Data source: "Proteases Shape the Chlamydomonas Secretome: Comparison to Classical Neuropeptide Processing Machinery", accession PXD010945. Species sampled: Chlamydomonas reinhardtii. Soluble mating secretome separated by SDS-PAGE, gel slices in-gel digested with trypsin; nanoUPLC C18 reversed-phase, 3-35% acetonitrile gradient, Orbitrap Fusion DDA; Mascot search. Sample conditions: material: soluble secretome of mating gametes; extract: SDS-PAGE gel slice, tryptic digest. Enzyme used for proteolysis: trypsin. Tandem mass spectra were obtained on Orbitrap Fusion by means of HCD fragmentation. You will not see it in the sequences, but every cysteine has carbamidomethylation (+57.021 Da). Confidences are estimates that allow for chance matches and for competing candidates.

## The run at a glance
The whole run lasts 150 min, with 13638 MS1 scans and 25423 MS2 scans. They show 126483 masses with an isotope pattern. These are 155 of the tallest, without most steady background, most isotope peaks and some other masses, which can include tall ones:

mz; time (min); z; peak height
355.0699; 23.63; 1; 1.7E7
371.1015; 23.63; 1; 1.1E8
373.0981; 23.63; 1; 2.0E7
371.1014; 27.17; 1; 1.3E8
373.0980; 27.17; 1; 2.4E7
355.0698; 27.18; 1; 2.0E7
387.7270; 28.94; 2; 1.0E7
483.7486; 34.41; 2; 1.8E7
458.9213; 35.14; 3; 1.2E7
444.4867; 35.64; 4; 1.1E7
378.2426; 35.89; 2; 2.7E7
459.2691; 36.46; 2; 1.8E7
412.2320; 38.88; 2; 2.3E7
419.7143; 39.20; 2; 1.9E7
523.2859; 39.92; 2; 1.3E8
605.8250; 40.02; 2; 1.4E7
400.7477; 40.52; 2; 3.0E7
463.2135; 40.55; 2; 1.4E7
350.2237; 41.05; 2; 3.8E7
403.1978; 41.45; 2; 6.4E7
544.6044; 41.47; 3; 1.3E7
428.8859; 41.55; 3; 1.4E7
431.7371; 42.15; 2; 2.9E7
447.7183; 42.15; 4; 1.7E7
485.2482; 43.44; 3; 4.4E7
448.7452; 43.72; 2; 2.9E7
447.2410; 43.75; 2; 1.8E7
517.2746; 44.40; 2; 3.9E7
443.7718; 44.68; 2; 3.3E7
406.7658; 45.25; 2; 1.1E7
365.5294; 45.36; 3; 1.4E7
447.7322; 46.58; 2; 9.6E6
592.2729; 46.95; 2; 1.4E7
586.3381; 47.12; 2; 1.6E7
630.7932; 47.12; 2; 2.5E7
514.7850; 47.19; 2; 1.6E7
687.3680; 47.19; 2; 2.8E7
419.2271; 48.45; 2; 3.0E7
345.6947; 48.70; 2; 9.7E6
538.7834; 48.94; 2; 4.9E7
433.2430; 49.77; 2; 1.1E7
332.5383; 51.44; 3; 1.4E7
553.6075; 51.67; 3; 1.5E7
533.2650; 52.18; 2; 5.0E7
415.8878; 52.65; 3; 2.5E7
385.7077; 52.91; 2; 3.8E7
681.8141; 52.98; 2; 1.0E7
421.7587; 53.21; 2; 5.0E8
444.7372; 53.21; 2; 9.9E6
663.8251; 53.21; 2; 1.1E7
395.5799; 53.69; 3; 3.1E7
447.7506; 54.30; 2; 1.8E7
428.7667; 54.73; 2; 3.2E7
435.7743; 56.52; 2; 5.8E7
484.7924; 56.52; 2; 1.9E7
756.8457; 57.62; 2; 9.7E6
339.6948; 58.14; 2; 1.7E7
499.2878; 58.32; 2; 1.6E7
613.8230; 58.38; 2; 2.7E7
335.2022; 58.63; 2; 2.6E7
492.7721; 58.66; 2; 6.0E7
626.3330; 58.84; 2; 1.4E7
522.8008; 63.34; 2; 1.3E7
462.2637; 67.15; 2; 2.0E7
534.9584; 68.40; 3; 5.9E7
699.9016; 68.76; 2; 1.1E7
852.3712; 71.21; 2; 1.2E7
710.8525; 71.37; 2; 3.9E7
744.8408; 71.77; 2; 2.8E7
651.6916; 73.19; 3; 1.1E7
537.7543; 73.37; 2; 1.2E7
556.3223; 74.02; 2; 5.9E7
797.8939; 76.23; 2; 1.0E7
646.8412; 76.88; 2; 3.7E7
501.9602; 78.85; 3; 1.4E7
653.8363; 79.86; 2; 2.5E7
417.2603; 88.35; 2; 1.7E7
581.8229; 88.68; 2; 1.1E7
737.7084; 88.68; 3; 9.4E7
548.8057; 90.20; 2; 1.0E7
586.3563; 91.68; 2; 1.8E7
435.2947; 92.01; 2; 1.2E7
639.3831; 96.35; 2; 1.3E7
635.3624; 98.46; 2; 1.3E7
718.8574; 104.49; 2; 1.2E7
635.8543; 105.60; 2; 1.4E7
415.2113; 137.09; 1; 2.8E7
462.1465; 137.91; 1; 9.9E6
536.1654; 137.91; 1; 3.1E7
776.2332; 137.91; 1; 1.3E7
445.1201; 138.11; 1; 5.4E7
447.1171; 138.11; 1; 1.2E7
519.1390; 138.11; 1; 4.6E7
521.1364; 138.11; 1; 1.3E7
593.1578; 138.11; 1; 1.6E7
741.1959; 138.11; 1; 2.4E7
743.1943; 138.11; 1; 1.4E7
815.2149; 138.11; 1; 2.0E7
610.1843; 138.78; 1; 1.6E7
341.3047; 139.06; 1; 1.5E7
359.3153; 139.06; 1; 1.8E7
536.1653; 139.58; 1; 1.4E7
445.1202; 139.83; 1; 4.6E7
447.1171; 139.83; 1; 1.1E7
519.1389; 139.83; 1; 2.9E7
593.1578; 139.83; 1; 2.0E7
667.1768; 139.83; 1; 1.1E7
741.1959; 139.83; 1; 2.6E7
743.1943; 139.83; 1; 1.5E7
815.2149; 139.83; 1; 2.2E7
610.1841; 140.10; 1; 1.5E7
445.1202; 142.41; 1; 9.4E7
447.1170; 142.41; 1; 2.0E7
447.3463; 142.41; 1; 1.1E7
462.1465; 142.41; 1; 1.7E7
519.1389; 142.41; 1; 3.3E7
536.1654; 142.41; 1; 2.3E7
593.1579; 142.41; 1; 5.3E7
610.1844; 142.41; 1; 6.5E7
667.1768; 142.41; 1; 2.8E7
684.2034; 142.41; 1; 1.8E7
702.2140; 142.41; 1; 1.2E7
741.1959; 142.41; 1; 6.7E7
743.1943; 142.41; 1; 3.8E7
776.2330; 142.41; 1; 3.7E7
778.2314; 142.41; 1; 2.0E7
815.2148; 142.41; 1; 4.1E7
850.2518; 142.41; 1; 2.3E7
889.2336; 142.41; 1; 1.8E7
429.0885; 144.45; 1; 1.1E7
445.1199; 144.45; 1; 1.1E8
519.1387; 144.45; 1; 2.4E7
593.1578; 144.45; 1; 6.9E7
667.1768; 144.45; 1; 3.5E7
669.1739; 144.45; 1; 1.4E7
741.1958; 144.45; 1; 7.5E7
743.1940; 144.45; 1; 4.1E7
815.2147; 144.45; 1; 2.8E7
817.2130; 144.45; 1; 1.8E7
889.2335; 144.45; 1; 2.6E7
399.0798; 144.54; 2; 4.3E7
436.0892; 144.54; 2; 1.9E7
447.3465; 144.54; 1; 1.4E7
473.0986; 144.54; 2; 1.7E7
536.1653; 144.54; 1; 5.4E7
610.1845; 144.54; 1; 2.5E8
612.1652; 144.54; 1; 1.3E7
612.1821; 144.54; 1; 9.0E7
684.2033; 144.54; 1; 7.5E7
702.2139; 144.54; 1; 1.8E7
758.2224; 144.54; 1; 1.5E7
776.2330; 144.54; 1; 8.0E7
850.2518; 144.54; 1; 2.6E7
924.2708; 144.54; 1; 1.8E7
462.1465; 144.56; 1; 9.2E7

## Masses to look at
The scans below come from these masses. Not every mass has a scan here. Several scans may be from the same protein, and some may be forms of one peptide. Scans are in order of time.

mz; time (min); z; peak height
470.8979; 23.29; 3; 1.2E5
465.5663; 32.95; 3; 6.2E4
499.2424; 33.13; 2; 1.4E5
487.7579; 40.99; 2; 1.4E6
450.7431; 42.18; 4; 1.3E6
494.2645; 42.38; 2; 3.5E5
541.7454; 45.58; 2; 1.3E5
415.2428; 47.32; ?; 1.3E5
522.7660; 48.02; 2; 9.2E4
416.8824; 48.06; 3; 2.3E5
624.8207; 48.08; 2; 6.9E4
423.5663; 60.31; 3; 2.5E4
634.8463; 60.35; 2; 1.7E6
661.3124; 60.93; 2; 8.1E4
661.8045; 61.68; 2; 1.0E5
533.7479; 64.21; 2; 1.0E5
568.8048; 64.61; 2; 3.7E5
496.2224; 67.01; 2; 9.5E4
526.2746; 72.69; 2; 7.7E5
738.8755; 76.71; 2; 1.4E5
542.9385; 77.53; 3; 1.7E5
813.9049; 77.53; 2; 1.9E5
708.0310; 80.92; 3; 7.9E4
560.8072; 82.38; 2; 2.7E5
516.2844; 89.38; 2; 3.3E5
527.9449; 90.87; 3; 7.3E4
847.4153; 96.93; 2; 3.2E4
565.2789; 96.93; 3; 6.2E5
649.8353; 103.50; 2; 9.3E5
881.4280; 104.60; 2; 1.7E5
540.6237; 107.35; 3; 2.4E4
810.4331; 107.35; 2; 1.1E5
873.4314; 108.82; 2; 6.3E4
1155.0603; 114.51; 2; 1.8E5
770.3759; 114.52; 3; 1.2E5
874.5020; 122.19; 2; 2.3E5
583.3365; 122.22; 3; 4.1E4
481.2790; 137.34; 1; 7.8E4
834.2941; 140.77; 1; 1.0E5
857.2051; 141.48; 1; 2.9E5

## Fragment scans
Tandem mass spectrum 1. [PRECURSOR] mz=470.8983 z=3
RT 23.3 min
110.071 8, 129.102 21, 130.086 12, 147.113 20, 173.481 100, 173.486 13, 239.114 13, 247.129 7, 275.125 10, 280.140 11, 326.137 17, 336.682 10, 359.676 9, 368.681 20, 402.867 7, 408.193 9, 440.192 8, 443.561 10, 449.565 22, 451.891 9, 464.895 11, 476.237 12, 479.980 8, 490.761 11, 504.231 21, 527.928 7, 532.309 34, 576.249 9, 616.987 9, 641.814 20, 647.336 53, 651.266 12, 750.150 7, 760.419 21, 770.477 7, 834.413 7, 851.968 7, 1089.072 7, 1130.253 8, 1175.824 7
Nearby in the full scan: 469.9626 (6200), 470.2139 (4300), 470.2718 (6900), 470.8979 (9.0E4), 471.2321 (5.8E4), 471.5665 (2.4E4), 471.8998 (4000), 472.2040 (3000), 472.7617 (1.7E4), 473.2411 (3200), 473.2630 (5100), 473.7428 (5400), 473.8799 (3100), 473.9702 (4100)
Call: GATHHM[Oxidation]IN[Deamidated]GTNLK
Probability correct: 0.99
Protein: Phosphoglycerate dehydrogenase (CHLRE_07g344400v5, A0A2K3DKV5)
Fragment assignments:
110.071 immonium H
129.102 y1-H2O
130.086 y1-NH3
147.113 y1
326.137 b6^2+
440.192 b8^2+
449.565 parent-CH4SO^3+
451.891 y12^3+
464.895 parent-H2O^3+
476.237 a5
504.231 b5
532.309 y5
576.249 b11^2+
641.814 y11^2+
647.336 y6
651.266 b6
760.419 y7

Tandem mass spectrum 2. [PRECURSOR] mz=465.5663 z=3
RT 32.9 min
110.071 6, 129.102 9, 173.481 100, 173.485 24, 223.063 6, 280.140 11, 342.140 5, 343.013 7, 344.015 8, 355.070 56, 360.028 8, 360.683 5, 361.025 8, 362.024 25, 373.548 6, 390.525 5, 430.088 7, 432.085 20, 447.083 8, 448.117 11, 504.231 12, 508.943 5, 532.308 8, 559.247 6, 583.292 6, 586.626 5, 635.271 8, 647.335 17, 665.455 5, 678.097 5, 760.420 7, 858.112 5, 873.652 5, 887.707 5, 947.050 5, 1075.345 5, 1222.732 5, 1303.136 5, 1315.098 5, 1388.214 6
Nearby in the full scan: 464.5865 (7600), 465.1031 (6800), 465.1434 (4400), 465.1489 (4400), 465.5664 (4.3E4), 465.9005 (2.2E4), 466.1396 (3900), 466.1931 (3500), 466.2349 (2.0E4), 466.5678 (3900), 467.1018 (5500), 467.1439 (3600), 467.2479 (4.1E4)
Against scan 1, this peptide measures about 16.00 Da lighter. Recurring here: that scan's b5, y5, y6 and y7. Moved by the same mass: scan 1's b6 to 635.271.
Call: GATHHMIN[Deamidated]GTNLK
Probability correct: 0.90
Protein: Phosphoglycerate dehydrogenase (CHLRE_07g344400v5, A0A2K3DKV5)
Fragment assignments:
110.071 immonium H
129.102 y1-H2O
504.231 b5
532.308 y5
559.247 b11-H2O^2+
583.292 y10^2+
635.271 b6
647.335 y6
760.420 y7

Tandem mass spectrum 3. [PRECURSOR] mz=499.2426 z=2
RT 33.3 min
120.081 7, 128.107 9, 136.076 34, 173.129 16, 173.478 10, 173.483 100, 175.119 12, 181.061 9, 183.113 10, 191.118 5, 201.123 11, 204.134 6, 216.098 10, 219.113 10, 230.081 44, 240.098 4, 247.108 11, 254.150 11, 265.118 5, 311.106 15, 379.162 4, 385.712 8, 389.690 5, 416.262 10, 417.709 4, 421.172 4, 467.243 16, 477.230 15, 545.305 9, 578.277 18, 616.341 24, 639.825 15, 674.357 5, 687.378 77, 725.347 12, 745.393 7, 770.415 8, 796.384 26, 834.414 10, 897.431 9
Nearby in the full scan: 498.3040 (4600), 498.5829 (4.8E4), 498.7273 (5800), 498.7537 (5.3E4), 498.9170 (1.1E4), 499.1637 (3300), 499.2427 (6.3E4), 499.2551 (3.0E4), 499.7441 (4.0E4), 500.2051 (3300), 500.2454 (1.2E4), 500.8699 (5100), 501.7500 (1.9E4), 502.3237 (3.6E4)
Call: YM[Oxidation]AAELQR
Probability correct: 0.99
Protein: protein-serine/threonine phosphatase (CHLRE_09g410600v5, A8J4N7)
Fragment assignments:
136.076 immonium Y
175.119 y1
247.108 b2-CH4SO
311.106 b2
385.712 y7-CH4SO^2+
416.262 y3
417.709 y7^2+
467.243 parent-CH4SO^2+
545.305 y4
616.341 y5
687.378 y6
770.415 y7-CH4SO
834.414 y7

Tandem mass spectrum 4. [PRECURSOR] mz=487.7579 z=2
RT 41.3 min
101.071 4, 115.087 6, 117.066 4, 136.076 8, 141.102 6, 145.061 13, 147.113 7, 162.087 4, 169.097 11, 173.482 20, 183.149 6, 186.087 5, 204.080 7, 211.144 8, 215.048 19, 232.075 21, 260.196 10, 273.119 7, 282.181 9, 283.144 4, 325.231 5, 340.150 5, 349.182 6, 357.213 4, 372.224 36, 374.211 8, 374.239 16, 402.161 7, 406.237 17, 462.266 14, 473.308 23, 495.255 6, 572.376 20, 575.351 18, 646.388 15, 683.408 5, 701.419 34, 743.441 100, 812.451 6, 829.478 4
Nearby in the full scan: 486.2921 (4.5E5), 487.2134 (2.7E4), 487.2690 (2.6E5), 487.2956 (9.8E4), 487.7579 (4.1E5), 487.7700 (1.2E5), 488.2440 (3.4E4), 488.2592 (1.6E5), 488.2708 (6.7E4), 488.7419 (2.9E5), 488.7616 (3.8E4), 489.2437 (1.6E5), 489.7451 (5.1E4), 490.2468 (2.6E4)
Call: ACPAIISSR
Probability correct: 0.99
Protein: Phosphoglycerate dehydrogenase (CHLRE_07g344400v5, A0A2K3DKV5)
Fragment assignments:
141.102 int(PA-CO)
169.097 int(PA)
204.080 a2
232.075 b2
282.181 int(PAI)
349.182 y3
372.224 y7^2+
462.266 y4
575.351 y5
646.388 y6
743.441 y7

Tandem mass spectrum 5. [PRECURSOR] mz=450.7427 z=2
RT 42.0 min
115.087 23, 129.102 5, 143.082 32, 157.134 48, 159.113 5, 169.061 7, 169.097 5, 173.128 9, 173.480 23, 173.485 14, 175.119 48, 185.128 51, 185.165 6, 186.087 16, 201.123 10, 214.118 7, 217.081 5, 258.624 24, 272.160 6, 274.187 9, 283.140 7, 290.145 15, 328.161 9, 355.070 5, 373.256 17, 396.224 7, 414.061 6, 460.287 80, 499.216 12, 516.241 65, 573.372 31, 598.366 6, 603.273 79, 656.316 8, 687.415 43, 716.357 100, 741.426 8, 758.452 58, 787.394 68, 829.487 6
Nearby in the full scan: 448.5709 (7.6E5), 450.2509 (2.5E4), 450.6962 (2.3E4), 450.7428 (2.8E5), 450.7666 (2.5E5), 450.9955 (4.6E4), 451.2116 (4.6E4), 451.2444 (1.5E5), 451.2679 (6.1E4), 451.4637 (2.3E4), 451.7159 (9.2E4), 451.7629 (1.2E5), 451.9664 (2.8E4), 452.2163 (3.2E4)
Call: IALSPEDR
Probability correct: 0.99
Protein: protein-serine/threonine phosphatase (CHLRE_09g410600v5, A8J4N7)
Fragment assignments:
157.134 a2
173.128 int(LS-CO)
175.119 y1
185.128 b2
201.123 int(LS)
258.624 y4^2+
272.160 int(ALS)
290.145 y2
499.216 y4-NH3
516.241 y4
603.273 y5
716.357 y6
787.394 y7
Further peaks fit a co-eluting peptide: AAANISVVR, charge 2, m/z 450.77; its peaks: b2 143.082, b3 214.118, y2 274.187, b4 328.161, y3 373.256, y4 460.287, y5 573.372, y6 687.415, y7 758.452, y8 829.487

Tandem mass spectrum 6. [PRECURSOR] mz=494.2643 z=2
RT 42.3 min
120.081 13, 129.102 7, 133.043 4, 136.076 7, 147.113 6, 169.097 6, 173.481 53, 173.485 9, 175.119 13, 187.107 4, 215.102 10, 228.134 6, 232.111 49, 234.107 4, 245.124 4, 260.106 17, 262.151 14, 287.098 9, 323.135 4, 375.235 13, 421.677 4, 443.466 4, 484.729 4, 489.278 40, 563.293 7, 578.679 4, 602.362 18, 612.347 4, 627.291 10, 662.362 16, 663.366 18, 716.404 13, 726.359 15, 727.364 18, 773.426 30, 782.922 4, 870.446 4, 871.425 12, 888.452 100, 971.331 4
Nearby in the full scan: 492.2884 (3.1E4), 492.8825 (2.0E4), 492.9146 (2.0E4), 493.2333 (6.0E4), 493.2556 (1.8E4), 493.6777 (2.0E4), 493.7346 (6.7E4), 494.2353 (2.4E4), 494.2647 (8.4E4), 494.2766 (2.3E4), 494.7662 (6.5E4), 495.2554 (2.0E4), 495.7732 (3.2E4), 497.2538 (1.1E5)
Call: VN[Deamidated]GNLNLSR
Probability correct: 0.99
Protein: protein-serine/threonine phosphatase (CHLRE_09g410600v5, A8J4N7)
Fragment assignments:
175.119 y1
187.107 a2
215.102 b2
228.134 int(NL)
245.124 y2-NH3
262.151 y2
287.098 int(N[Deamidated]GN)
375.235 y3
489.278 y4
602.362 y5
716.404 y6
773.426 y7
870.446 y8-H2O
871.425 y8-NH3
888.452 y8

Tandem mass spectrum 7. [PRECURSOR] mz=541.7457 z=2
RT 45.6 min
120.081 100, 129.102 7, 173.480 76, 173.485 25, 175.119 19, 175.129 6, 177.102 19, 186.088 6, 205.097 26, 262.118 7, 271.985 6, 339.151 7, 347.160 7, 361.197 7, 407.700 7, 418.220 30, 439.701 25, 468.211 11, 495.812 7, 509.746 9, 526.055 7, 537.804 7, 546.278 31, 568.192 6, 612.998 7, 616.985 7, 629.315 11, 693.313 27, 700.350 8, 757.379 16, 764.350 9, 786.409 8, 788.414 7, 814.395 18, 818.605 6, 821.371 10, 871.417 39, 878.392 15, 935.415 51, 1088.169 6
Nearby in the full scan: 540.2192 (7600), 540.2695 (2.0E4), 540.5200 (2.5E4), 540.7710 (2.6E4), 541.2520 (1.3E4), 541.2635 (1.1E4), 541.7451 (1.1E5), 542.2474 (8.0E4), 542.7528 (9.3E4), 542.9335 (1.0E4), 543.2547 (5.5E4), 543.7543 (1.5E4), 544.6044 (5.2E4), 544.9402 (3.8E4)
Call: FGGGAM[Oxidation]QGWR
Probability correct: 0.99
Protein: protein-serine/threonine phosphatase (CHLRE_09g410600v5, A8J4N7)
Fragment assignments:
120.081 immonium F
175.119 y1
177.102 a2
186.088 int(QG)
205.097 b2
262.118 b3
347.160 y5^2+
361.197 y2
407.700 y8-CH4SO^2+
418.220 y3
439.701 y8^2+
468.211 y9^2+
509.746 parent-CH4SO^2+
546.278 y4
629.315 y5-CH4SO
693.313 y5
700.350 y6-CH4SO
764.350 y6
814.395 y8-CH4SO
821.371 y7
871.417 y9-CH4SO
878.392 y8
935.415 y9

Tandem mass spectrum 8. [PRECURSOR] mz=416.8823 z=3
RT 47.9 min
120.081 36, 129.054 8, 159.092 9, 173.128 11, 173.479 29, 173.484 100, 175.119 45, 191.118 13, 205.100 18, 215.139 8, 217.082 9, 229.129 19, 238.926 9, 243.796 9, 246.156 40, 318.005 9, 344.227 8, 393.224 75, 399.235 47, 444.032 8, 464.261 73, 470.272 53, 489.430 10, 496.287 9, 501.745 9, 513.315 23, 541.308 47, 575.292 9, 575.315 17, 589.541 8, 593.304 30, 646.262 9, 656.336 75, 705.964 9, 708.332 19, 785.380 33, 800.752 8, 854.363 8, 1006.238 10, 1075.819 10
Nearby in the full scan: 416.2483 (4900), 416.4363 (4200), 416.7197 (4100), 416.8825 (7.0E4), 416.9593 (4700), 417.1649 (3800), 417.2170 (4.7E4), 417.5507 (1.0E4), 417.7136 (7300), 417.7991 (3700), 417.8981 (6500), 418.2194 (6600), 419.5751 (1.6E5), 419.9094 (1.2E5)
Call: RLEAADEAFAR
Probability correct: 0.99
Protein: Coatomer subunit epsilon (CHLRE_13g592450v5, A8IWB5)
Fragment assignments:
120.081 immonium F
175.119 y1
191.118 b3-H2O^2+
229.129 y2-NH3
246.156 y2
393.224 y3
399.235 b3
464.261 y4
470.272 b4
513.315 a5
541.308 b5
575.292 y5-H2O
593.304 y5
656.336 b6
708.332 y6
785.380 b7

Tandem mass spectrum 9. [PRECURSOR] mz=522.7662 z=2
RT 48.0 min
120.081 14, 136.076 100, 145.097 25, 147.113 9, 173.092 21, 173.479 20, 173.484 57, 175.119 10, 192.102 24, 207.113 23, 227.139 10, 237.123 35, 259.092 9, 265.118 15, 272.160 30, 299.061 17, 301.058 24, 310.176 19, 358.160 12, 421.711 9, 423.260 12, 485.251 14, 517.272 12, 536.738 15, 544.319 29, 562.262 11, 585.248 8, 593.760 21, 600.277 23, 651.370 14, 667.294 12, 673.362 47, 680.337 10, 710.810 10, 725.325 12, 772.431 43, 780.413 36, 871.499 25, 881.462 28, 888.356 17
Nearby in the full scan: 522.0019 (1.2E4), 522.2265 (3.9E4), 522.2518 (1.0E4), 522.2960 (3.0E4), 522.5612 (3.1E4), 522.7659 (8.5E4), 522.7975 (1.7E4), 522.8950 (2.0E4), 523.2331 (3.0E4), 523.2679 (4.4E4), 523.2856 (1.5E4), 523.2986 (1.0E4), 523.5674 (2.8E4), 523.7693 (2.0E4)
Call: YTEEVIYK
Probability correct: 0.99
Protein: Phosphoglycerate dehydrogenase (CHLRE_07g344400v5, A0A2K3DKV5)
Fragment assignments:
136.076 immonium Y
147.113 y1
237.123 a2
265.118 b2
310.176 y2
358.160 int(EEV)
423.260 y3
651.370 y5
780.413 y6
881.462 y7
Further peaks fit a co-eluting peptide: TAVVEGLAQR, charge 2, m/z 522.30; its peaks: b2 173.092, y1 175.119, b3 272.160, y5 544.319, y6 673.362, y7 772.431, y8 871.499

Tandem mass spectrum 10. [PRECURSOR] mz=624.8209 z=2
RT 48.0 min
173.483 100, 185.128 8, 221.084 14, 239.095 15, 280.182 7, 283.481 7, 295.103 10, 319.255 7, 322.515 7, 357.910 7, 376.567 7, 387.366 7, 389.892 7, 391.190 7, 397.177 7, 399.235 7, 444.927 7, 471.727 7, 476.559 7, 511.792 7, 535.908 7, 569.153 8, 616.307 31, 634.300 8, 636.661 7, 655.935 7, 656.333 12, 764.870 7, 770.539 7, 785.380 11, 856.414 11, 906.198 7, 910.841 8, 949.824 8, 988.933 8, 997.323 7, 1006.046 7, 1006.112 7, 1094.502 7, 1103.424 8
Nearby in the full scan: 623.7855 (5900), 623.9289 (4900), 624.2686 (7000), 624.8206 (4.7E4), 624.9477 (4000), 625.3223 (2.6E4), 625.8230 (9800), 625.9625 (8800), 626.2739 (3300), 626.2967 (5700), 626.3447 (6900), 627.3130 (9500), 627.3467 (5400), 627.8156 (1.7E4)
Same neutral mass as scan 8, in a different charge state and at about the same time. Shared peaks include that scan's b3, b6 and b7.
Call: RLEAADEAFAR
Probability correct: 0.90
Protein: Coatomer subunit epsilon (CHLRE_13g592450v5, A8IWB5)
Fragment assignments:
399.235 b3
616.307 parent-NH3^2+
656.333 b6
785.380 b7
856.414 b8

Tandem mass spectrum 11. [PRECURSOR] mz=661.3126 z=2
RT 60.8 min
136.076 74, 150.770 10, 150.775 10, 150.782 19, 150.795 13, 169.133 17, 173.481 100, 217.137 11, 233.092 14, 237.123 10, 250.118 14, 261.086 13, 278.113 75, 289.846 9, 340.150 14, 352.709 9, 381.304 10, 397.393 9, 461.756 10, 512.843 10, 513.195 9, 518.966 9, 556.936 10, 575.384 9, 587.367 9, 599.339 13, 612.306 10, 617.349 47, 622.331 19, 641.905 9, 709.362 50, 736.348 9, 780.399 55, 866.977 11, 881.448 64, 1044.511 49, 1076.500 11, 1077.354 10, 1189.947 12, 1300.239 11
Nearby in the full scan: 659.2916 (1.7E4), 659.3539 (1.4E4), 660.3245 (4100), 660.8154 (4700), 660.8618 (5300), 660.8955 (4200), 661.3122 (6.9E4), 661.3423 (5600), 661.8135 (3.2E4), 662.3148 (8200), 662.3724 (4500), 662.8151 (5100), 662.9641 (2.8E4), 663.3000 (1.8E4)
Call: YNYTASLYNGR
Probability correct: 0.99
Protein: Coatomer subunit epsilon (CHLRE_13g592450v5, A8IWB5)
Fragment assignments:
136.076 immonium Y
250.118 a2
261.086 b2-NH3
278.113 b2
622.331 y5
709.362 y6
780.399 y7
881.448 y8
1044.511 y9

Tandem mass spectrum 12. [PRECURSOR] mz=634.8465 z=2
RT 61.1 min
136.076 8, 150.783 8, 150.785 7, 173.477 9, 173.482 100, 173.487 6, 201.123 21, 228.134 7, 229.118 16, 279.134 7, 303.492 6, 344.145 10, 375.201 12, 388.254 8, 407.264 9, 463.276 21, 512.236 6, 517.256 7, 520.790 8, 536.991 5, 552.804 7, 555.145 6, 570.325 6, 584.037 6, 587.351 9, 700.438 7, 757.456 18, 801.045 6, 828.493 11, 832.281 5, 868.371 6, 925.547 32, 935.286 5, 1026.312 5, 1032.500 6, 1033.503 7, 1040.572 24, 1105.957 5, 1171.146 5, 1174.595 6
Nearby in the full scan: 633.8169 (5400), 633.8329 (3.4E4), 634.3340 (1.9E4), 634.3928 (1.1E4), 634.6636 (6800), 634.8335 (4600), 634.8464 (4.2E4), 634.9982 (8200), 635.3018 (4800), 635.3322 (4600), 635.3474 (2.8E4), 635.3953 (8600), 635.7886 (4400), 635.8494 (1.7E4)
Call: VEDPAGLQAGLAK
Probability correct: 0.99
Protein: Phosphoglycerate dehydrogenase (CHLRE_07g344400v5, A0A2K3DKV5)
Fragment assignments:
201.123 a2
229.118 b2
344.145 b3
388.254 y4
463.276 y10^2+
512.236 b5
520.790 y11^2+
570.325 y6-NH3
587.351 y6
700.438 y7
757.456 y8
828.493 y9
925.547 y10
1040.572 y11

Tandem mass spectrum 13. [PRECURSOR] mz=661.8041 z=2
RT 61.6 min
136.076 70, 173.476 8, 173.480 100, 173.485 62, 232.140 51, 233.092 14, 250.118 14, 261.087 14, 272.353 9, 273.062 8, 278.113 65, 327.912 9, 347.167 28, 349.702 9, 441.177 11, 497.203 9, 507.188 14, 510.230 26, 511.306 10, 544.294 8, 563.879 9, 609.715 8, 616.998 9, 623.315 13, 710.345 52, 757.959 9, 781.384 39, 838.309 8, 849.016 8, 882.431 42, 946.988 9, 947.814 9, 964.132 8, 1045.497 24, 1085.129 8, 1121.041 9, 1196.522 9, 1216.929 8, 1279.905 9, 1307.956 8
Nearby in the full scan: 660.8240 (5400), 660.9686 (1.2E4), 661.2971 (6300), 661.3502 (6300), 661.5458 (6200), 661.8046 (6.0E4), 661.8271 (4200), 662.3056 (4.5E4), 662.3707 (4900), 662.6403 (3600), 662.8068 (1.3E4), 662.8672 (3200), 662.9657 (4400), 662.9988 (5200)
Compared with scan 11, this peptide measures about 0.98 Da heavier. Recurring here: scan 11's b2. Moved by the same mass: scan 11's y5 to 623.315, y6 to 710.345, y7 to 781.384, y8 to 882.431, y9 to 1045.497.
Call: YNYTASLYN[Deamidated]GR
Probability correct: 0.99
Protein: Coatomer subunit epsilon (CHLRE_13g592450v5, A8IWB5)
Fragment assignments:
136.076 immonium Y
232.140 y2
250.118 a2
261.087 b2-NH3
278.113 b2
347.167 y3
441.177 b3
510.230 y4
623.315 y5
710.345 y6
781.384 y7
882.431 y8
1045.497 y9

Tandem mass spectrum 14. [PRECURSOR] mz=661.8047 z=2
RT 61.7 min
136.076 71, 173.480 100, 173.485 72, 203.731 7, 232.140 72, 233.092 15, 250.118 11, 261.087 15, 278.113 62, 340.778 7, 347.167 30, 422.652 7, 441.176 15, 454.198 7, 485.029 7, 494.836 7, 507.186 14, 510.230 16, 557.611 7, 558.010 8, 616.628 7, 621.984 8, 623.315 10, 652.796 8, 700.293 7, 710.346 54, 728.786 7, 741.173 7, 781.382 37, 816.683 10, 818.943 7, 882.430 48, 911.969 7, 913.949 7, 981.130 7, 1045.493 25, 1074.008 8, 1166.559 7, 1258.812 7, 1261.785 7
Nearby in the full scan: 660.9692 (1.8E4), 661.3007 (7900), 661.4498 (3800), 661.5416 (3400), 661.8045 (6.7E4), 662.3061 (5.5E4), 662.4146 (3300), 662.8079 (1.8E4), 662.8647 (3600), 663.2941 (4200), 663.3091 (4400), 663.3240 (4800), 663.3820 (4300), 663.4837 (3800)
Same precursor as scan 13 and at about the same time. The peaks in common include scan 13's y2, y3, y4, y5, y6, y7, y8 and y9.
Call: YNYTASLYN[Deamidated]GR
Probability correct: 0.99
Protein: Coatomer subunit epsilon (CHLRE_13g592450v5, A8IWB5)
Fragment assignments:
136.076 immonium Y
232.140 y2
250.118 a2
261.087 b2-NH3
278.113 b2
347.167 y3
441.176 b3
510.230 y4
623.315 y5
652.796 parent-H2O^2+
700.293 b6
710.346 y6
781.382 y7
882.430 y8
1045.493 y9

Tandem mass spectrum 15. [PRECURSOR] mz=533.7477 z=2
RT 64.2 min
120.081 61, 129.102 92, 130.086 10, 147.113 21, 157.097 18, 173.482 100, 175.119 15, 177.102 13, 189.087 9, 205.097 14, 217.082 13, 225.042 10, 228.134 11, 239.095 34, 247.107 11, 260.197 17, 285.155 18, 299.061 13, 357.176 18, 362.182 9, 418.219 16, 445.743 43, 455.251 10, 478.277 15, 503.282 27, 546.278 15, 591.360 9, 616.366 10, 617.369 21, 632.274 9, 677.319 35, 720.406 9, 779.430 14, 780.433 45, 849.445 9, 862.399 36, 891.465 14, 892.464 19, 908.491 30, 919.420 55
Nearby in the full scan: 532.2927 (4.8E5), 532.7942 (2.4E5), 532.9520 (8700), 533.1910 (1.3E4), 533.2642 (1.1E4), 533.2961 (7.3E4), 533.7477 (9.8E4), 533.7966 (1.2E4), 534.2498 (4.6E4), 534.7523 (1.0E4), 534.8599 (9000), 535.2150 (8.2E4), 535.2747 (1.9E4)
Relative to scan 7, this peptide measures about 16.00 Da lighter. The peaks in common include scan 7's b2, y1, y3 and y4. Shifted by that mass: that scan's y5 to 677.319, y8 to 862.399, y9 to 919.420.
Call: FGGGAMQGWR
Probability correct: 0.99
Protein: protein-serine/threonine phosphatase (CHLRE_09g410600v5, A8J4N7)
Fragment assignments:
120.081 immonium F
175.119 y1
177.102 a2
205.097 b2
418.219 y3
546.278 y4
677.319 y5
862.399 y8
919.420 y9
Further peaks fit a co-eluting peptide: GVQYLNEIK, charge 2, m/z 532.29; its peaks: y1 147.113, b2 157.097, y2 260.197, b3 285.155, y4 503.282, y5 616.366, y6 779.430

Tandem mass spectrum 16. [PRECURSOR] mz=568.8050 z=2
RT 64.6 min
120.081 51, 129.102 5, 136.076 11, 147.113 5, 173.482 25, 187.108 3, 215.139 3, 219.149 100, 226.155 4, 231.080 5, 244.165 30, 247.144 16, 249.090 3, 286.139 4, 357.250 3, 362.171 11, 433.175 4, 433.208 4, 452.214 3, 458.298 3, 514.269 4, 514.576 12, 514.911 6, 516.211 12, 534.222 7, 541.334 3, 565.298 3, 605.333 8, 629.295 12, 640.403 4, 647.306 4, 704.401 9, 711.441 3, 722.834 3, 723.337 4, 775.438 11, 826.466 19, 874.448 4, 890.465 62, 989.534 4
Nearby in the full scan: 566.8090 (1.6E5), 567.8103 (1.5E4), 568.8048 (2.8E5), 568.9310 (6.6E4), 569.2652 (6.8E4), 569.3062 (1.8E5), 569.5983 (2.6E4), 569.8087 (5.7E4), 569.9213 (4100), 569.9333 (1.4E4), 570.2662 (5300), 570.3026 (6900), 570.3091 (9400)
Call: FVDAVM[Oxidation]TIPK
Probability correct: 0.99
Protein: UDP-arabinopyranose mutase (EZY11, A2PZC2)
Fragment assignments:
120.081 immonium F
129.102 y1-H2O
147.113 y1
215.139 int(TI)
219.149 a2
226.155 y2-H2O
231.080 int(M[Oxidation]T-H2O)
244.165 y2
247.144 b2
249.090 int(M[Oxidation]T)
286.139 int(VDA)
357.250 y3
362.171 b3
433.175 int(DAVM[Oxidation])
433.208 b4
458.298 y4
514.269 b5-H2O
541.334 y5-CH4SO
605.333 y5
640.403 y6-CH4SO
704.401 y6
711.441 y7-CH4SO
775.438 y7
826.466 y8-CH4SO
890.465 y8
989.534 y9

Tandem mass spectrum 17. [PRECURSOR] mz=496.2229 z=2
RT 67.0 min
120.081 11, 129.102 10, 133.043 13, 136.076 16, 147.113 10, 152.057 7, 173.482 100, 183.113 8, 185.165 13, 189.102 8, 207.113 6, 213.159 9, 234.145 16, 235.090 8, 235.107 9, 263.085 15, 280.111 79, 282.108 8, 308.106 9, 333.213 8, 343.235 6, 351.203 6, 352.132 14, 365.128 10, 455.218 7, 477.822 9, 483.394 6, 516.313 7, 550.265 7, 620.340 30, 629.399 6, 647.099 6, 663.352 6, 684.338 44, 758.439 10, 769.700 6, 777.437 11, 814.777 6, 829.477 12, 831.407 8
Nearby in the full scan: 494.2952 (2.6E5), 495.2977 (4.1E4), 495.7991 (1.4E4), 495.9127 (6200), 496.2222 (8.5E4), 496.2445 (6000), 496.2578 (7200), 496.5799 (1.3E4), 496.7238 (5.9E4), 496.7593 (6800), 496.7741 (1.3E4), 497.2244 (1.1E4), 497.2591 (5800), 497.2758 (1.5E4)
Call: CFGFM[Oxidation]VSK
Probability correct: 0.99
Protein: UDP-arabinopyranose mutase (EZY11, A2PZC2)
Fragment assignments:
120.081 immonium F
129.102 y1-H2O
133.043 a1
147.113 y1
234.145 y2
280.111 a2
308.106 b2
333.213 y3
352.132 int(GFM[Oxidation])
365.128 b3
620.340 y6-CH4SO
684.338 y6
831.407 y7
Further peaks fit a co-eluting peptide: YAEIVEIR, charge 2, m/z 496.77; its peaks: b2 235.107, y4 516.313, y5 629.399, y6 758.439, y7 829.477

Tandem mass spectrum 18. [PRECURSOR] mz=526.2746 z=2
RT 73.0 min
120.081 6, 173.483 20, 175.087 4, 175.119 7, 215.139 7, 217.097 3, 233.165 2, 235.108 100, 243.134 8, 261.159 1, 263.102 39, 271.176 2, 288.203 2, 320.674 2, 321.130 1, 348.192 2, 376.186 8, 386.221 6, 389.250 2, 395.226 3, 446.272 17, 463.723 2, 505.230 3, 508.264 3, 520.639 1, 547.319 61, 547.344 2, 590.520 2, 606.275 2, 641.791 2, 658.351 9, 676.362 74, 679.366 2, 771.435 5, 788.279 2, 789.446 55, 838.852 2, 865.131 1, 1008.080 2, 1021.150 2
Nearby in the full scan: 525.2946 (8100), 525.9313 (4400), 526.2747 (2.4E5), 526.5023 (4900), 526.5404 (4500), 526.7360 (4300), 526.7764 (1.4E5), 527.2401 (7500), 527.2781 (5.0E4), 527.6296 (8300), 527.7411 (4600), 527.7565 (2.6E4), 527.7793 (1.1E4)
Call: DFLETGTIR
Probability correct: 0.99
Protein: Phosphoglycerate dehydrogenase (CHLRE_07g344400v5, A0A2K3DKV5)
Fragment assignments:
120.081 immonium F
175.119 y1
215.139 int(TI)
233.165 int(FL-CO)
235.108 a2
243.134 int(LE)
261.159 int(FL)
263.102 b2
271.176 y2-NH3
288.203 y2
348.192 a3
376.186 b3
386.221 y7-H2O^2+
389.250 y3
395.226 y7^2+
446.272 y4
505.230 b4
547.319 y5
606.275 b5
658.351 y6-H2O
676.362 y6
771.435 y7-H2O
789.446 y7

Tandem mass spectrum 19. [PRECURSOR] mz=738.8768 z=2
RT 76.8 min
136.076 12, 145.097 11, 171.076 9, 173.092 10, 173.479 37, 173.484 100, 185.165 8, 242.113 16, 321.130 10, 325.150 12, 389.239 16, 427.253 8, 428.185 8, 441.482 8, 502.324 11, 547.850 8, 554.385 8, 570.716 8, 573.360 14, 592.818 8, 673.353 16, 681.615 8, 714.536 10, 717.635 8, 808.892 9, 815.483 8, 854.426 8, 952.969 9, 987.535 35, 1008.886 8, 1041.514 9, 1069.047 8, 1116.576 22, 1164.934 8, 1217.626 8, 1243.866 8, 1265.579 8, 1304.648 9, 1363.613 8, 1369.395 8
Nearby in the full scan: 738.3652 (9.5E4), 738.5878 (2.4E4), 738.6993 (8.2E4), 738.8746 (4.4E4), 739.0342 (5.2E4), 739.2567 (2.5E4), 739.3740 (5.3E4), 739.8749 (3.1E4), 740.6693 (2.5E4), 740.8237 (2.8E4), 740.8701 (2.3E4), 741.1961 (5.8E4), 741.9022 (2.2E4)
Call: ATSTEGDEIALLEK
Probability correct: 0.99
Protein: a variant or close relative of Phosphoglycerate dehydrogenase (CHLRE_07g344400v5, A0A2K3DKV5)
Fragment assignments:
145.097 a2
173.092 b2
242.113 b3-H2O
389.239 y3
427.253 int(EIAL)
502.324 y4
573.360 y5
815.483 y7
987.535 y9
1116.576 y10
1217.626 y11
1304.648 y12

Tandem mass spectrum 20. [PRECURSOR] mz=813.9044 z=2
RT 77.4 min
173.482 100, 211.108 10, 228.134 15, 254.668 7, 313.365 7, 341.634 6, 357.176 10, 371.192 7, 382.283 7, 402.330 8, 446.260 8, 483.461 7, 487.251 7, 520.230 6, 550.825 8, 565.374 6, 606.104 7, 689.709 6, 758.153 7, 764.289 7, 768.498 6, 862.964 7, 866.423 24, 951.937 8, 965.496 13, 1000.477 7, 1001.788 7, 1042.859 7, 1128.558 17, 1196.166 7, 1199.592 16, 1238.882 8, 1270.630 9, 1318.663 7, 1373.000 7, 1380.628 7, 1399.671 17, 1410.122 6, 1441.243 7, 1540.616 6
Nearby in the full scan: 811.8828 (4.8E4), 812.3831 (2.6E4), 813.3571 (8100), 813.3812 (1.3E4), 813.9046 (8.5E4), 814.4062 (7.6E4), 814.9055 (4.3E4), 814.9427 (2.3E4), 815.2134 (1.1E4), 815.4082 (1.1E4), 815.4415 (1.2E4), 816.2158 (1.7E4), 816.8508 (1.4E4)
Call: VQEAAYVYQELGEK
Probability correct: 0.99
Protein: Coatomer subunit epsilon (CHLRE_13g592450v5, A8IWB5)
Fragment assignments:
211.108 b2-NH3
228.134 b2
357.176 b3
371.192 int(QEL)
446.260 y4
866.423 y7
965.496 y8
1128.558 y9
1199.592 y10
1270.630 y11
1399.671 y12

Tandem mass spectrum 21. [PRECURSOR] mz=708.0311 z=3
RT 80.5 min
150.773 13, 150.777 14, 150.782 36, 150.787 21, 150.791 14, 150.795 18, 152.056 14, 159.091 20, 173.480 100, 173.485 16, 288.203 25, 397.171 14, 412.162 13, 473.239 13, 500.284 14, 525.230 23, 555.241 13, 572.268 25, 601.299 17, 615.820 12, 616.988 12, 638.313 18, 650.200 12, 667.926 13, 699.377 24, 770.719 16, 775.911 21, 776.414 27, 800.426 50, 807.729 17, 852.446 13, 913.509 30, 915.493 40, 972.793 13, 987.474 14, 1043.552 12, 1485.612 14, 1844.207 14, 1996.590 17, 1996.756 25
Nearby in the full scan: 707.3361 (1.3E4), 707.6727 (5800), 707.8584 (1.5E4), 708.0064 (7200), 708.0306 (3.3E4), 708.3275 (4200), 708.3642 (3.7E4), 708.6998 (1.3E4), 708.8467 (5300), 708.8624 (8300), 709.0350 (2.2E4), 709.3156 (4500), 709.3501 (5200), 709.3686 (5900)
Call: TNNELPPSDQIITAQPDIR
Probability correct: 0.90
Protein: protein-serine/threonine phosphatase (CHLRE_09g410600v5, A8J4N7)
Fragment assignments:
288.203 y2
397.171 int(PPSD)
500.284 y4
525.230 int(PPSDQ)
555.241 b5-NH3
572.268 b5
638.313 int(PPSDQI)
699.377 y6
775.911 y14^2+
776.414 y14^2+ 13C
800.426 y7
913.509 y8

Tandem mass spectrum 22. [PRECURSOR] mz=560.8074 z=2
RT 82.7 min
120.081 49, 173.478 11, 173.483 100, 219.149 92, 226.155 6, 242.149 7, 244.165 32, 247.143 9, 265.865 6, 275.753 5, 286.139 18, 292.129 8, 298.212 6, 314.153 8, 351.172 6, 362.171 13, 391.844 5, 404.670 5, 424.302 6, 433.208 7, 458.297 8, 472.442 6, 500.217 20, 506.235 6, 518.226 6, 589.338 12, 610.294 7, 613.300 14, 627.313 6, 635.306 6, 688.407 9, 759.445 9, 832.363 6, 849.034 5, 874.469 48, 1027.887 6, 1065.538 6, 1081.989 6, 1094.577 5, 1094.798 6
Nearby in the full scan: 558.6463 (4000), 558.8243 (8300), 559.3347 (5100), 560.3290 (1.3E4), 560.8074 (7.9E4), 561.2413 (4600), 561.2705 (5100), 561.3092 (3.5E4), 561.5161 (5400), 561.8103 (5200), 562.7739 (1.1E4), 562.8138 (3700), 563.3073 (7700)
Relative to scan 16, this peptide measures about 16.00 Da lighter. The peaks in common include that scan's b2, b3, b4, y2 and y4. Shifted by that mass: scan 16's y5 to 589.338, y6 to 688.407, y7 to 759.445, y8 to 874.469.
Call: FVDAVMTIPK
Probability correct: 0.99
Protein: UDP-arabinopyranose mutase (EZY11, A2PZC2)
Fragment assignments:
120.081 immonium F
219.149 a2
226.155 y2-H2O
244.165 y2
247.143 b2
286.139 int(VDA)
362.171 b3
433.208 b4
458.297 y4
589.338 y5
688.407 y6
759.445 y7
874.469 y8

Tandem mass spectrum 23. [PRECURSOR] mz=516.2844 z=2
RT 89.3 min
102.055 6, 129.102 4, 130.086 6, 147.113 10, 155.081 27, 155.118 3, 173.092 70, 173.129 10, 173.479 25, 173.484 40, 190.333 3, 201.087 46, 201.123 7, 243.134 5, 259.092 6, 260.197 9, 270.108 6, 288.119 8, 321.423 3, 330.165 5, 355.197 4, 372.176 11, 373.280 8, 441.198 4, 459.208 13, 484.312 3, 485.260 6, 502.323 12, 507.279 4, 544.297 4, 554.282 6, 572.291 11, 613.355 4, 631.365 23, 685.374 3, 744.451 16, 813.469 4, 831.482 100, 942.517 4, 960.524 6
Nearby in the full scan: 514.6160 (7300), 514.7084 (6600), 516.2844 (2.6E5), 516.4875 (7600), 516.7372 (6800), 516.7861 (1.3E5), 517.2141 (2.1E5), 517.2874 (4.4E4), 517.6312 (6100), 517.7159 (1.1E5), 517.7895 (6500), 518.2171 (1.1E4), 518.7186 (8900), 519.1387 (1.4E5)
Call: AESLEELLK
Probability correct: 0.99
Protein: a variant or close relative of Phosphoglycerate dehydrogenase (CHLRE_07g344400v5, A0A2K3DKV5)
Fragment assignments:
102.055 immonium E
129.102 y1-H2O
130.086 y1-NH3
147.113 y1
173.092 a2
173.129 int(SL-CO)
201.087 b2
201.123 int(SL)
243.134 int(LE)
259.092 int(EE)
260.197 y2
270.108 b3-H2O
288.119 b3
330.165 int(ESL)
372.176 int(LEE)
373.280 y3
459.208 int(ESLE)
484.312 y4-H2O
485.260 int(LEEL)
502.323 y4
507.279 parent-H2O^2+
613.355 y5-H2O
631.365 y5
744.451 y6
813.469 y7-H2O
831.482 y7
942.517 y8-H2O
960.524 y8

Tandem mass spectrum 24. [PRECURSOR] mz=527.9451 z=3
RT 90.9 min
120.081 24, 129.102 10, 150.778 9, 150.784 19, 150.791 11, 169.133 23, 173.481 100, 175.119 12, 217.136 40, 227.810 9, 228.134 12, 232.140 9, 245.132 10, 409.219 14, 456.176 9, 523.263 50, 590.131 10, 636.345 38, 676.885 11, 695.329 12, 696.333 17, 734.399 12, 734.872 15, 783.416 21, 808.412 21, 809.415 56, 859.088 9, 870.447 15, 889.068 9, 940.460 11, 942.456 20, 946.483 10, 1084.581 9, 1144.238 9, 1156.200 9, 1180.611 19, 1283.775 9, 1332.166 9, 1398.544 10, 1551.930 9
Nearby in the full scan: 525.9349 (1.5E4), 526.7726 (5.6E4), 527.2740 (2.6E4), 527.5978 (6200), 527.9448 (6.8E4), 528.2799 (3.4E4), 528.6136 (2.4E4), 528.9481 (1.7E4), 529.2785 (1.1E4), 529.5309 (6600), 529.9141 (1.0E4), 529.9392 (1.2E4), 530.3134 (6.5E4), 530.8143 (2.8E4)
Call: LCKPNVSFLNFSR
Probability correct: 0.99
Protein: a variant or close relative of Phosphoglycerate dehydrogenase (CHLRE_07g344400v5, A0A2K3DKV5)
Fragment assignments:
120.081 immonium F
175.119 y1
409.219 y3
523.263 y4
636.345 y5
734.872 y12^2+
783.416 y6
870.447 y7
946.483 b8
1180.611 y10

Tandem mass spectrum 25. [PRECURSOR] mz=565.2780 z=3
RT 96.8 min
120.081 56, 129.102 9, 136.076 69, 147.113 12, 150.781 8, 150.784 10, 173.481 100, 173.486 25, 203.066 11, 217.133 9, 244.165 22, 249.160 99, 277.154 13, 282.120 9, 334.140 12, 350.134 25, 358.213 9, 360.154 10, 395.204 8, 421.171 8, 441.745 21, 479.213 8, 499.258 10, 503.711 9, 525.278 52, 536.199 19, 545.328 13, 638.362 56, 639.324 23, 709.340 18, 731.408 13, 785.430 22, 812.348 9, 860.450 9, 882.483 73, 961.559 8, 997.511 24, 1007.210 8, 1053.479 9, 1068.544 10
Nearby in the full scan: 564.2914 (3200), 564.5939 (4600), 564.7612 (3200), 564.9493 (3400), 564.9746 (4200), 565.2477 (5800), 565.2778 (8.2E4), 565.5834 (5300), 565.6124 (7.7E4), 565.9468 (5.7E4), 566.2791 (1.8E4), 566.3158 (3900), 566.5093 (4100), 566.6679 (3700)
Call: YISDFADPFLSGHPK
Probability correct: 0.99
Protein: Phosphoglycerate dehydrogenase (CHLRE_07g344400v5, A0A2K3DKV5)
Fragment assignments:
120.081 immonium F
129.102 y1-H2O
136.076 immonium Y
147.113 y1
203.066 int(SD)
244.165 y2
249.160 a2
277.154 b2
282.120 int(SGH)
334.140 int(DFA)
350.134 int(SDF)
358.213 int(PFL)
360.154 int(DPF)
395.204 int(LSGH)
421.171 int(SDFA)
441.745 y8^2+
479.213 b4
499.258 y9^2+
525.278 y5
638.362 y6
639.324 int(PFLSGH)
709.340 y13^2+
785.430 y7
812.348 b7
882.483 y8
997.511 y9
1068.544 y10

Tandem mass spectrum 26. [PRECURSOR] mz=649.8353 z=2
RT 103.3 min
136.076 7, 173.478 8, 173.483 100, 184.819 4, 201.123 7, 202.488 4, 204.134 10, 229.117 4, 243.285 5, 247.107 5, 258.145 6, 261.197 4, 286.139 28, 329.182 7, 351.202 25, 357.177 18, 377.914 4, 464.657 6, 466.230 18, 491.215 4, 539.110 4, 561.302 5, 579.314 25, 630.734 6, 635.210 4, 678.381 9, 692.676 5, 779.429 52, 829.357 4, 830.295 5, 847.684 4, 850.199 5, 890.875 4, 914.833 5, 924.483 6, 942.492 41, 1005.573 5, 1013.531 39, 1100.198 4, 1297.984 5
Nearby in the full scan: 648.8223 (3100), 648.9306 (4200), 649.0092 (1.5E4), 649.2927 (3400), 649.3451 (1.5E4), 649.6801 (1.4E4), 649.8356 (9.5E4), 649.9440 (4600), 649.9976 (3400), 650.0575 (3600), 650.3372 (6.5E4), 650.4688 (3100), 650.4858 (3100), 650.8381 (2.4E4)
Call: GDIAYTVLDFGK
Probability correct: 0.99
Protein: Phosphoglycerate dehydrogenase (CHLRE_07g344400v5, A0A2K3DKV5)
Fragment assignments:
136.076 immonium Y
201.123 int(TV)
204.134 y2
229.117 int(DI)
258.145 a3
286.139 b3
329.182 a4
351.202 y3
357.177 b4
466.230 y4
561.302 y5-H2O
579.314 y5
678.381 y6
779.429 y7
924.483 y8-H2O
942.492 y8
1013.531 y9

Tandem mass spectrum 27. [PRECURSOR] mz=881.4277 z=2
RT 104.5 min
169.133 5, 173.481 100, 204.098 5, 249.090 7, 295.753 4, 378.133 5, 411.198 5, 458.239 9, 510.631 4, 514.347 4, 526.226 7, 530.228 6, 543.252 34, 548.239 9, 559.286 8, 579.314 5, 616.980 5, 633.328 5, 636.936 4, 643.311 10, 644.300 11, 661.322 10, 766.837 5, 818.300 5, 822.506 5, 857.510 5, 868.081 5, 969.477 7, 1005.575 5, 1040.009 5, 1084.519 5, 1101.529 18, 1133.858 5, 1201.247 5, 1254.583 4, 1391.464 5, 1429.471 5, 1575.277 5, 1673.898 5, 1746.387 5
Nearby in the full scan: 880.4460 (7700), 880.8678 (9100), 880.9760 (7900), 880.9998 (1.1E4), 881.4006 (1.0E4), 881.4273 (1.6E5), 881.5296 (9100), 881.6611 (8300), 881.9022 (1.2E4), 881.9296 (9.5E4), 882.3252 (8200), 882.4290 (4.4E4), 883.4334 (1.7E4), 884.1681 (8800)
Call: M[Oxidation]TELGIPVFNTPGANAN
Probability correct: 0.90
Protein: Phosphoglycerate dehydrogenase (CHLRE_07g344400v5, A0A2K3DKV5)
Fragment assignments:
204.098 y2
249.090 b2
378.133 b3
411.198 int(PGANA)
458.239 int(PVFN)
526.226 y6-NH3
530.228 b5-H2O
543.252 y6
548.239 b5
559.286 int(PVFNT)
633.328 a6
643.311 b6-H2O
644.300 y7
661.322 b6
1101.529 y11

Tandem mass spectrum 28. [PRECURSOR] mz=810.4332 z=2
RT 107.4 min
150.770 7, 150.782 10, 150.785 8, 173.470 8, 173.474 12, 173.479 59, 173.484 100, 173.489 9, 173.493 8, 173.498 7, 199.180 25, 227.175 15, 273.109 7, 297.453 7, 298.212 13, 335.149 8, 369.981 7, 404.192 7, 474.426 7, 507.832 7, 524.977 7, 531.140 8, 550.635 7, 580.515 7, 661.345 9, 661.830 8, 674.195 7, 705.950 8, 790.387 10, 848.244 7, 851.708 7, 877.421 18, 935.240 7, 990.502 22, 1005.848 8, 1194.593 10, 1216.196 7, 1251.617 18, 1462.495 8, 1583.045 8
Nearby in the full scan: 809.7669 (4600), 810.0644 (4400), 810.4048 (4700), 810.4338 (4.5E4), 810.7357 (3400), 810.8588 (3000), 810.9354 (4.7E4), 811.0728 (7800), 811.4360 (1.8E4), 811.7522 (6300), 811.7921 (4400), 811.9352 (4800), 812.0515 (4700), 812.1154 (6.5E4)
Call: IIAAGGFLSEIGGVCR
Probability correct: 0.99
Protein: protein-serine/threonine phosphatase (CHLRE_09g410600v5, A8J4N7)
Fragment assignments:
199.180 a2
227.175 b2
298.212 b3
335.149 y2
661.345 y6
661.830 y13^2+
790.387 y7
877.421 y8
990.502 y9
1194.593 y11
1251.617 y12

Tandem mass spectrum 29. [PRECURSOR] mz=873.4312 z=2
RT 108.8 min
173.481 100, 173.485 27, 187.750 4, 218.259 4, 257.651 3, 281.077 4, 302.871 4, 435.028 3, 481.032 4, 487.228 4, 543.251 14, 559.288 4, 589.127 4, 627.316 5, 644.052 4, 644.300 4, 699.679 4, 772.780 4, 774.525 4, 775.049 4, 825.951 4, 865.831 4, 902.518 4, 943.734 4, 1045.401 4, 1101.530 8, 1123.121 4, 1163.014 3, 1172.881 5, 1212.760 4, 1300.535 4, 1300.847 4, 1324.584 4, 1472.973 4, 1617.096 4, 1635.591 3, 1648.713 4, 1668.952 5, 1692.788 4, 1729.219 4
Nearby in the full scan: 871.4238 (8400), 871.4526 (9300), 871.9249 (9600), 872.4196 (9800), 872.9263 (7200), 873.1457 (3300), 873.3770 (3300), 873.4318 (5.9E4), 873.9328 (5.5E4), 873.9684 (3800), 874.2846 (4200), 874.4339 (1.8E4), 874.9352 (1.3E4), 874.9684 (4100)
Compared with scan 27, this peptide measures about 15.99 Da lighter. Shared peaks include that scan's y6, y7 and y11.
Call: MTELGIPVFNTPGANAN
Probability correct: 0.60
Protein: Phosphoglycerate dehydrogenase (CHLRE_07g344400v5, A0A2K3DKV5), if the peptide is right
Fragment assignments:
543.251 y6
627.316 b6-H2O
644.300 y7
1101.530 y11

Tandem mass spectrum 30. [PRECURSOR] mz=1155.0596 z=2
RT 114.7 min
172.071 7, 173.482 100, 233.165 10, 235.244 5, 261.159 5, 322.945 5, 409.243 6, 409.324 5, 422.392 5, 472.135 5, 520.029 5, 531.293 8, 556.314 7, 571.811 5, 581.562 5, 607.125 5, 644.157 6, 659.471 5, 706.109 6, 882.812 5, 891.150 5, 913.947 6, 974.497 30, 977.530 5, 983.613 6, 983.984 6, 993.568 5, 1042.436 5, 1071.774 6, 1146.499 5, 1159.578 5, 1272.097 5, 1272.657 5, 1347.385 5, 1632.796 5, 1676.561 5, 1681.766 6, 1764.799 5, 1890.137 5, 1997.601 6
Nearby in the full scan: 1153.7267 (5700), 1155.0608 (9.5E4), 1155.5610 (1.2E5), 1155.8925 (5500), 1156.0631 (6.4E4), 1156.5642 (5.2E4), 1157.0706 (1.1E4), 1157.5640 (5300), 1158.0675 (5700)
Call: FIGNVFDDELGQPGTYFYVK
Probability correct: 0.90
Protein: Phosphoglycerate dehydrogenase (CHLRE_07g344400v5, A0A2K3DKV5)
Fragment assignments:
233.165 a2
261.159 b2
409.243 y3
531.293 b5
556.314 y4
974.497 y8
1159.578 y10
1272.657 y11

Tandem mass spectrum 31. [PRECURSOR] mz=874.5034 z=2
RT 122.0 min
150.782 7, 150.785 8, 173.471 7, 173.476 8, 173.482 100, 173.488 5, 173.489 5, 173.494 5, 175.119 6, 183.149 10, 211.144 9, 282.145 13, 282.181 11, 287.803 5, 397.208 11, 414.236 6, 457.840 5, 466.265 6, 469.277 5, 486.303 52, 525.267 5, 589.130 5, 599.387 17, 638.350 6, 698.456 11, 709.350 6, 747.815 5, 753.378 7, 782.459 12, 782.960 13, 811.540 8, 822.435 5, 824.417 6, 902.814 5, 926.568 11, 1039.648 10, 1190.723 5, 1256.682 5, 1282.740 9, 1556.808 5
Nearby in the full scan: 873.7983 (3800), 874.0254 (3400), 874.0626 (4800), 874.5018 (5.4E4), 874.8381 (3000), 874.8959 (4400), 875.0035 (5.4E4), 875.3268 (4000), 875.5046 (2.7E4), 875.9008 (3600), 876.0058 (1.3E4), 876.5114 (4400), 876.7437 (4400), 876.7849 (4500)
Call: [Acetyl]-AAPLADQLDIVIPTIR
Probability correct: 0.99
Protein: UDP-arabinopyranose mutase (EZY11, A2PZC2)
Fragment assignments:
175.119 y1
282.145 b3
282.181 int(APL)
397.208 int(PLAD)
466.265 b5
469.277 y4-NH3
486.303 y4
525.267 int(PLADQ)
599.387 y5
638.350 int(PLADQL)
698.456 y6
709.350 b7
782.459 y14^2+
782.960 y14^2+ 13C
811.540 y7
822.435 b8
926.568 y8
1039.648 y9
1282.740 y11

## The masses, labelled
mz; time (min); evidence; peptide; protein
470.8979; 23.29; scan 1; GATHHM[Oxidation]IN[Deamidated]GTNLK; Phosphoglycerate dehydrogenase (A0A2K3DKV5)
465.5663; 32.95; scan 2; GATHHMIN[Deamidated]GTNLK; Phosphoglycerate dehydrogenase (A0A2K3DKV5)
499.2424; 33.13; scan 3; YM[Oxidation]AAELQR; protein-serine/threonine phosphatase (A8J4N7)
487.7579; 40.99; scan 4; ACPAIISSR; Phosphoglycerate dehydrogenase (A0A2K3DKV5)
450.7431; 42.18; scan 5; IALSPEDR; protein-serine/threonine phosphatase (A8J4N7)
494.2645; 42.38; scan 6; VN[Deamidated]GNLNLSR; protein-serine/threonine phosphatase (A8J4N7)
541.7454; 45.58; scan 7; FGGGAM[Oxidation]QGWR; protein-serine/threonine phosphatase (A8J4N7)
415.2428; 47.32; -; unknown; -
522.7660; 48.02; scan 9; YTEEVIYK; Phosphoglycerate dehydrogenase (A0A2K3DKV5)
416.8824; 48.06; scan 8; RLEAADEAFAR; Coatomer subunit epsilon (A8IWB5)
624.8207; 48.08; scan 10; RLEAADEAFAR; Coatomer subunit epsilon (A8IWB5)
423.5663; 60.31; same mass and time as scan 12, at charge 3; VEDPAGLQAGLAK; Phosphoglycerate dehydrogenase (A0A2K3DKV5)
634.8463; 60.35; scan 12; VEDPAGLQAGLAK; Phosphoglycerate dehydrogenase (A0A2K3DKV5)
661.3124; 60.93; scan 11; YNYTASLYNGR; Coatomer subunit epsilon (A8IWB5)
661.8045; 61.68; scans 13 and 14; YNYTASLYN[Deamidated]GR; Coatomer subunit epsilon (A8IWB5)
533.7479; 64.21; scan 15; FGGGAMQGWR; protein-serine/threonine phosphatase (A8J4N7)
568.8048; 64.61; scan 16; FVDAVM[Oxidation]TIPK; EZY11
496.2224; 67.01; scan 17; CFGFM[Oxidation]VSK; EZY11
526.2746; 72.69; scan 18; DFLETGTIR; Phosphoglycerate dehydrogenase (A0A2K3DKV5)
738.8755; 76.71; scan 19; ATSTEGDEIALLEK; a variant or close relative of Phosphoglycerate dehydrogenase (A0A2K3DKV5)
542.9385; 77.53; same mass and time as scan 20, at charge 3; VQEAAYVYQELGEK; Coatomer subunit epsilon (A8IWB5)
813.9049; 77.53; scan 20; VQEAAYVYQELGEK; Coatomer subunit epsilon (A8IWB5)
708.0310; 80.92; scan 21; TNNELPPSDQIITAQPDIR; protein-serine/threonine phosphatase (A8J4N7)
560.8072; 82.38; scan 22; FVDAVMTIPK; EZY11
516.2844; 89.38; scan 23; AESLEELLK; a variant or close relative of Phosphoglycerate dehydrogenase (A0A2K3DKV5)
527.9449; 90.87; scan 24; LCKPNVSFLNFSR; a variant or close relative of Phosphoglycerate dehydrogenase (A0A2K3DKV5)
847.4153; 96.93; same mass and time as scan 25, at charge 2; YISDFADPFLSGHPK; Phosphoglycerate dehydrogenase (A0A2K3DKV5)
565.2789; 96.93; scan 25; YISDFADPFLSGHPK; Phosphoglycerate dehydrogenase (A0A2K3DKV5)
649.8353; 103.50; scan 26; GDIAYTVLDFGK; Phosphoglycerate dehydrogenase (A0A2K3DKV5)
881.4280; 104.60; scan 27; M[Oxidation]TELGIPVFNTPGANAN; Phosphoglycerate dehydrogenase (A0A2K3DKV5)
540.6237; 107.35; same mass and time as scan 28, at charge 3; IIAAGGFLSEIGGVCR; protein-serine/threonine phosphatase (A8J4N7)
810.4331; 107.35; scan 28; IIAAGGFLSEIGGVCR; protein-serine/threonine phosphatase (A8J4N7)
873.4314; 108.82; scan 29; MTELGIPVFNTPGANAN (uncertain); Phosphoglycerate dehydrogenase (A0A2K3DKV5), if the peptide is right
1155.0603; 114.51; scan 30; FIGNVFDDELGQPGTYFYVK; Phosphoglycerate dehydrogenase (A0A2K3DKV5)
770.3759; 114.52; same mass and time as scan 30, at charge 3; FIGNVFDDELGQPGTYFYVK; Phosphoglycerate dehydrogenase (A0A2K3DKV5)
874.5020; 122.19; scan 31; [Acetyl]-AAPLADQLDIVIPTIR; EZY11
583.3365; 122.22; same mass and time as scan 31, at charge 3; [Acetyl]-AAPLADQLDIVIPTIR; EZY11
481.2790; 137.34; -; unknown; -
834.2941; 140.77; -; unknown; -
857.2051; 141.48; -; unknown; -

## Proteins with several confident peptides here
- Scans 1, 2, 4, 9, 12, 18, 19, 23, 24, 25, 26, 27 and 30: 12 peptides of Phosphoglycerate dehydrogenase (CHLRE_07g344400v5, A0A2K3DKV5) or of its close relatives. Scan 29 may belong here too.
- Scans 3, 5, 6, 7, 15, 21 and 28: 6 peptides of protein-serine/threonine phosphatase (CHLRE_09g410600v5, A8J4N7). These scans cover residues 24-33, 73-80, 229-253, 262-280 and 282-289 of its 361 residues.
- Scans 8, 10, 11, 13, 14 and 20: 3 peptides of Coatomer subunit epsilon (CHLRE_13g592450v5, A8IWB5). These scans cover residues 184-208 and 272-282 of its 288 residues.
- Scans 16, 17, 22 and 31: 3 peptides of UDP-arabinopyranose mutase (EZY11, A2PZC2). These scans cover residues 2-17, 82-89 and 186-195 of its 344 residues.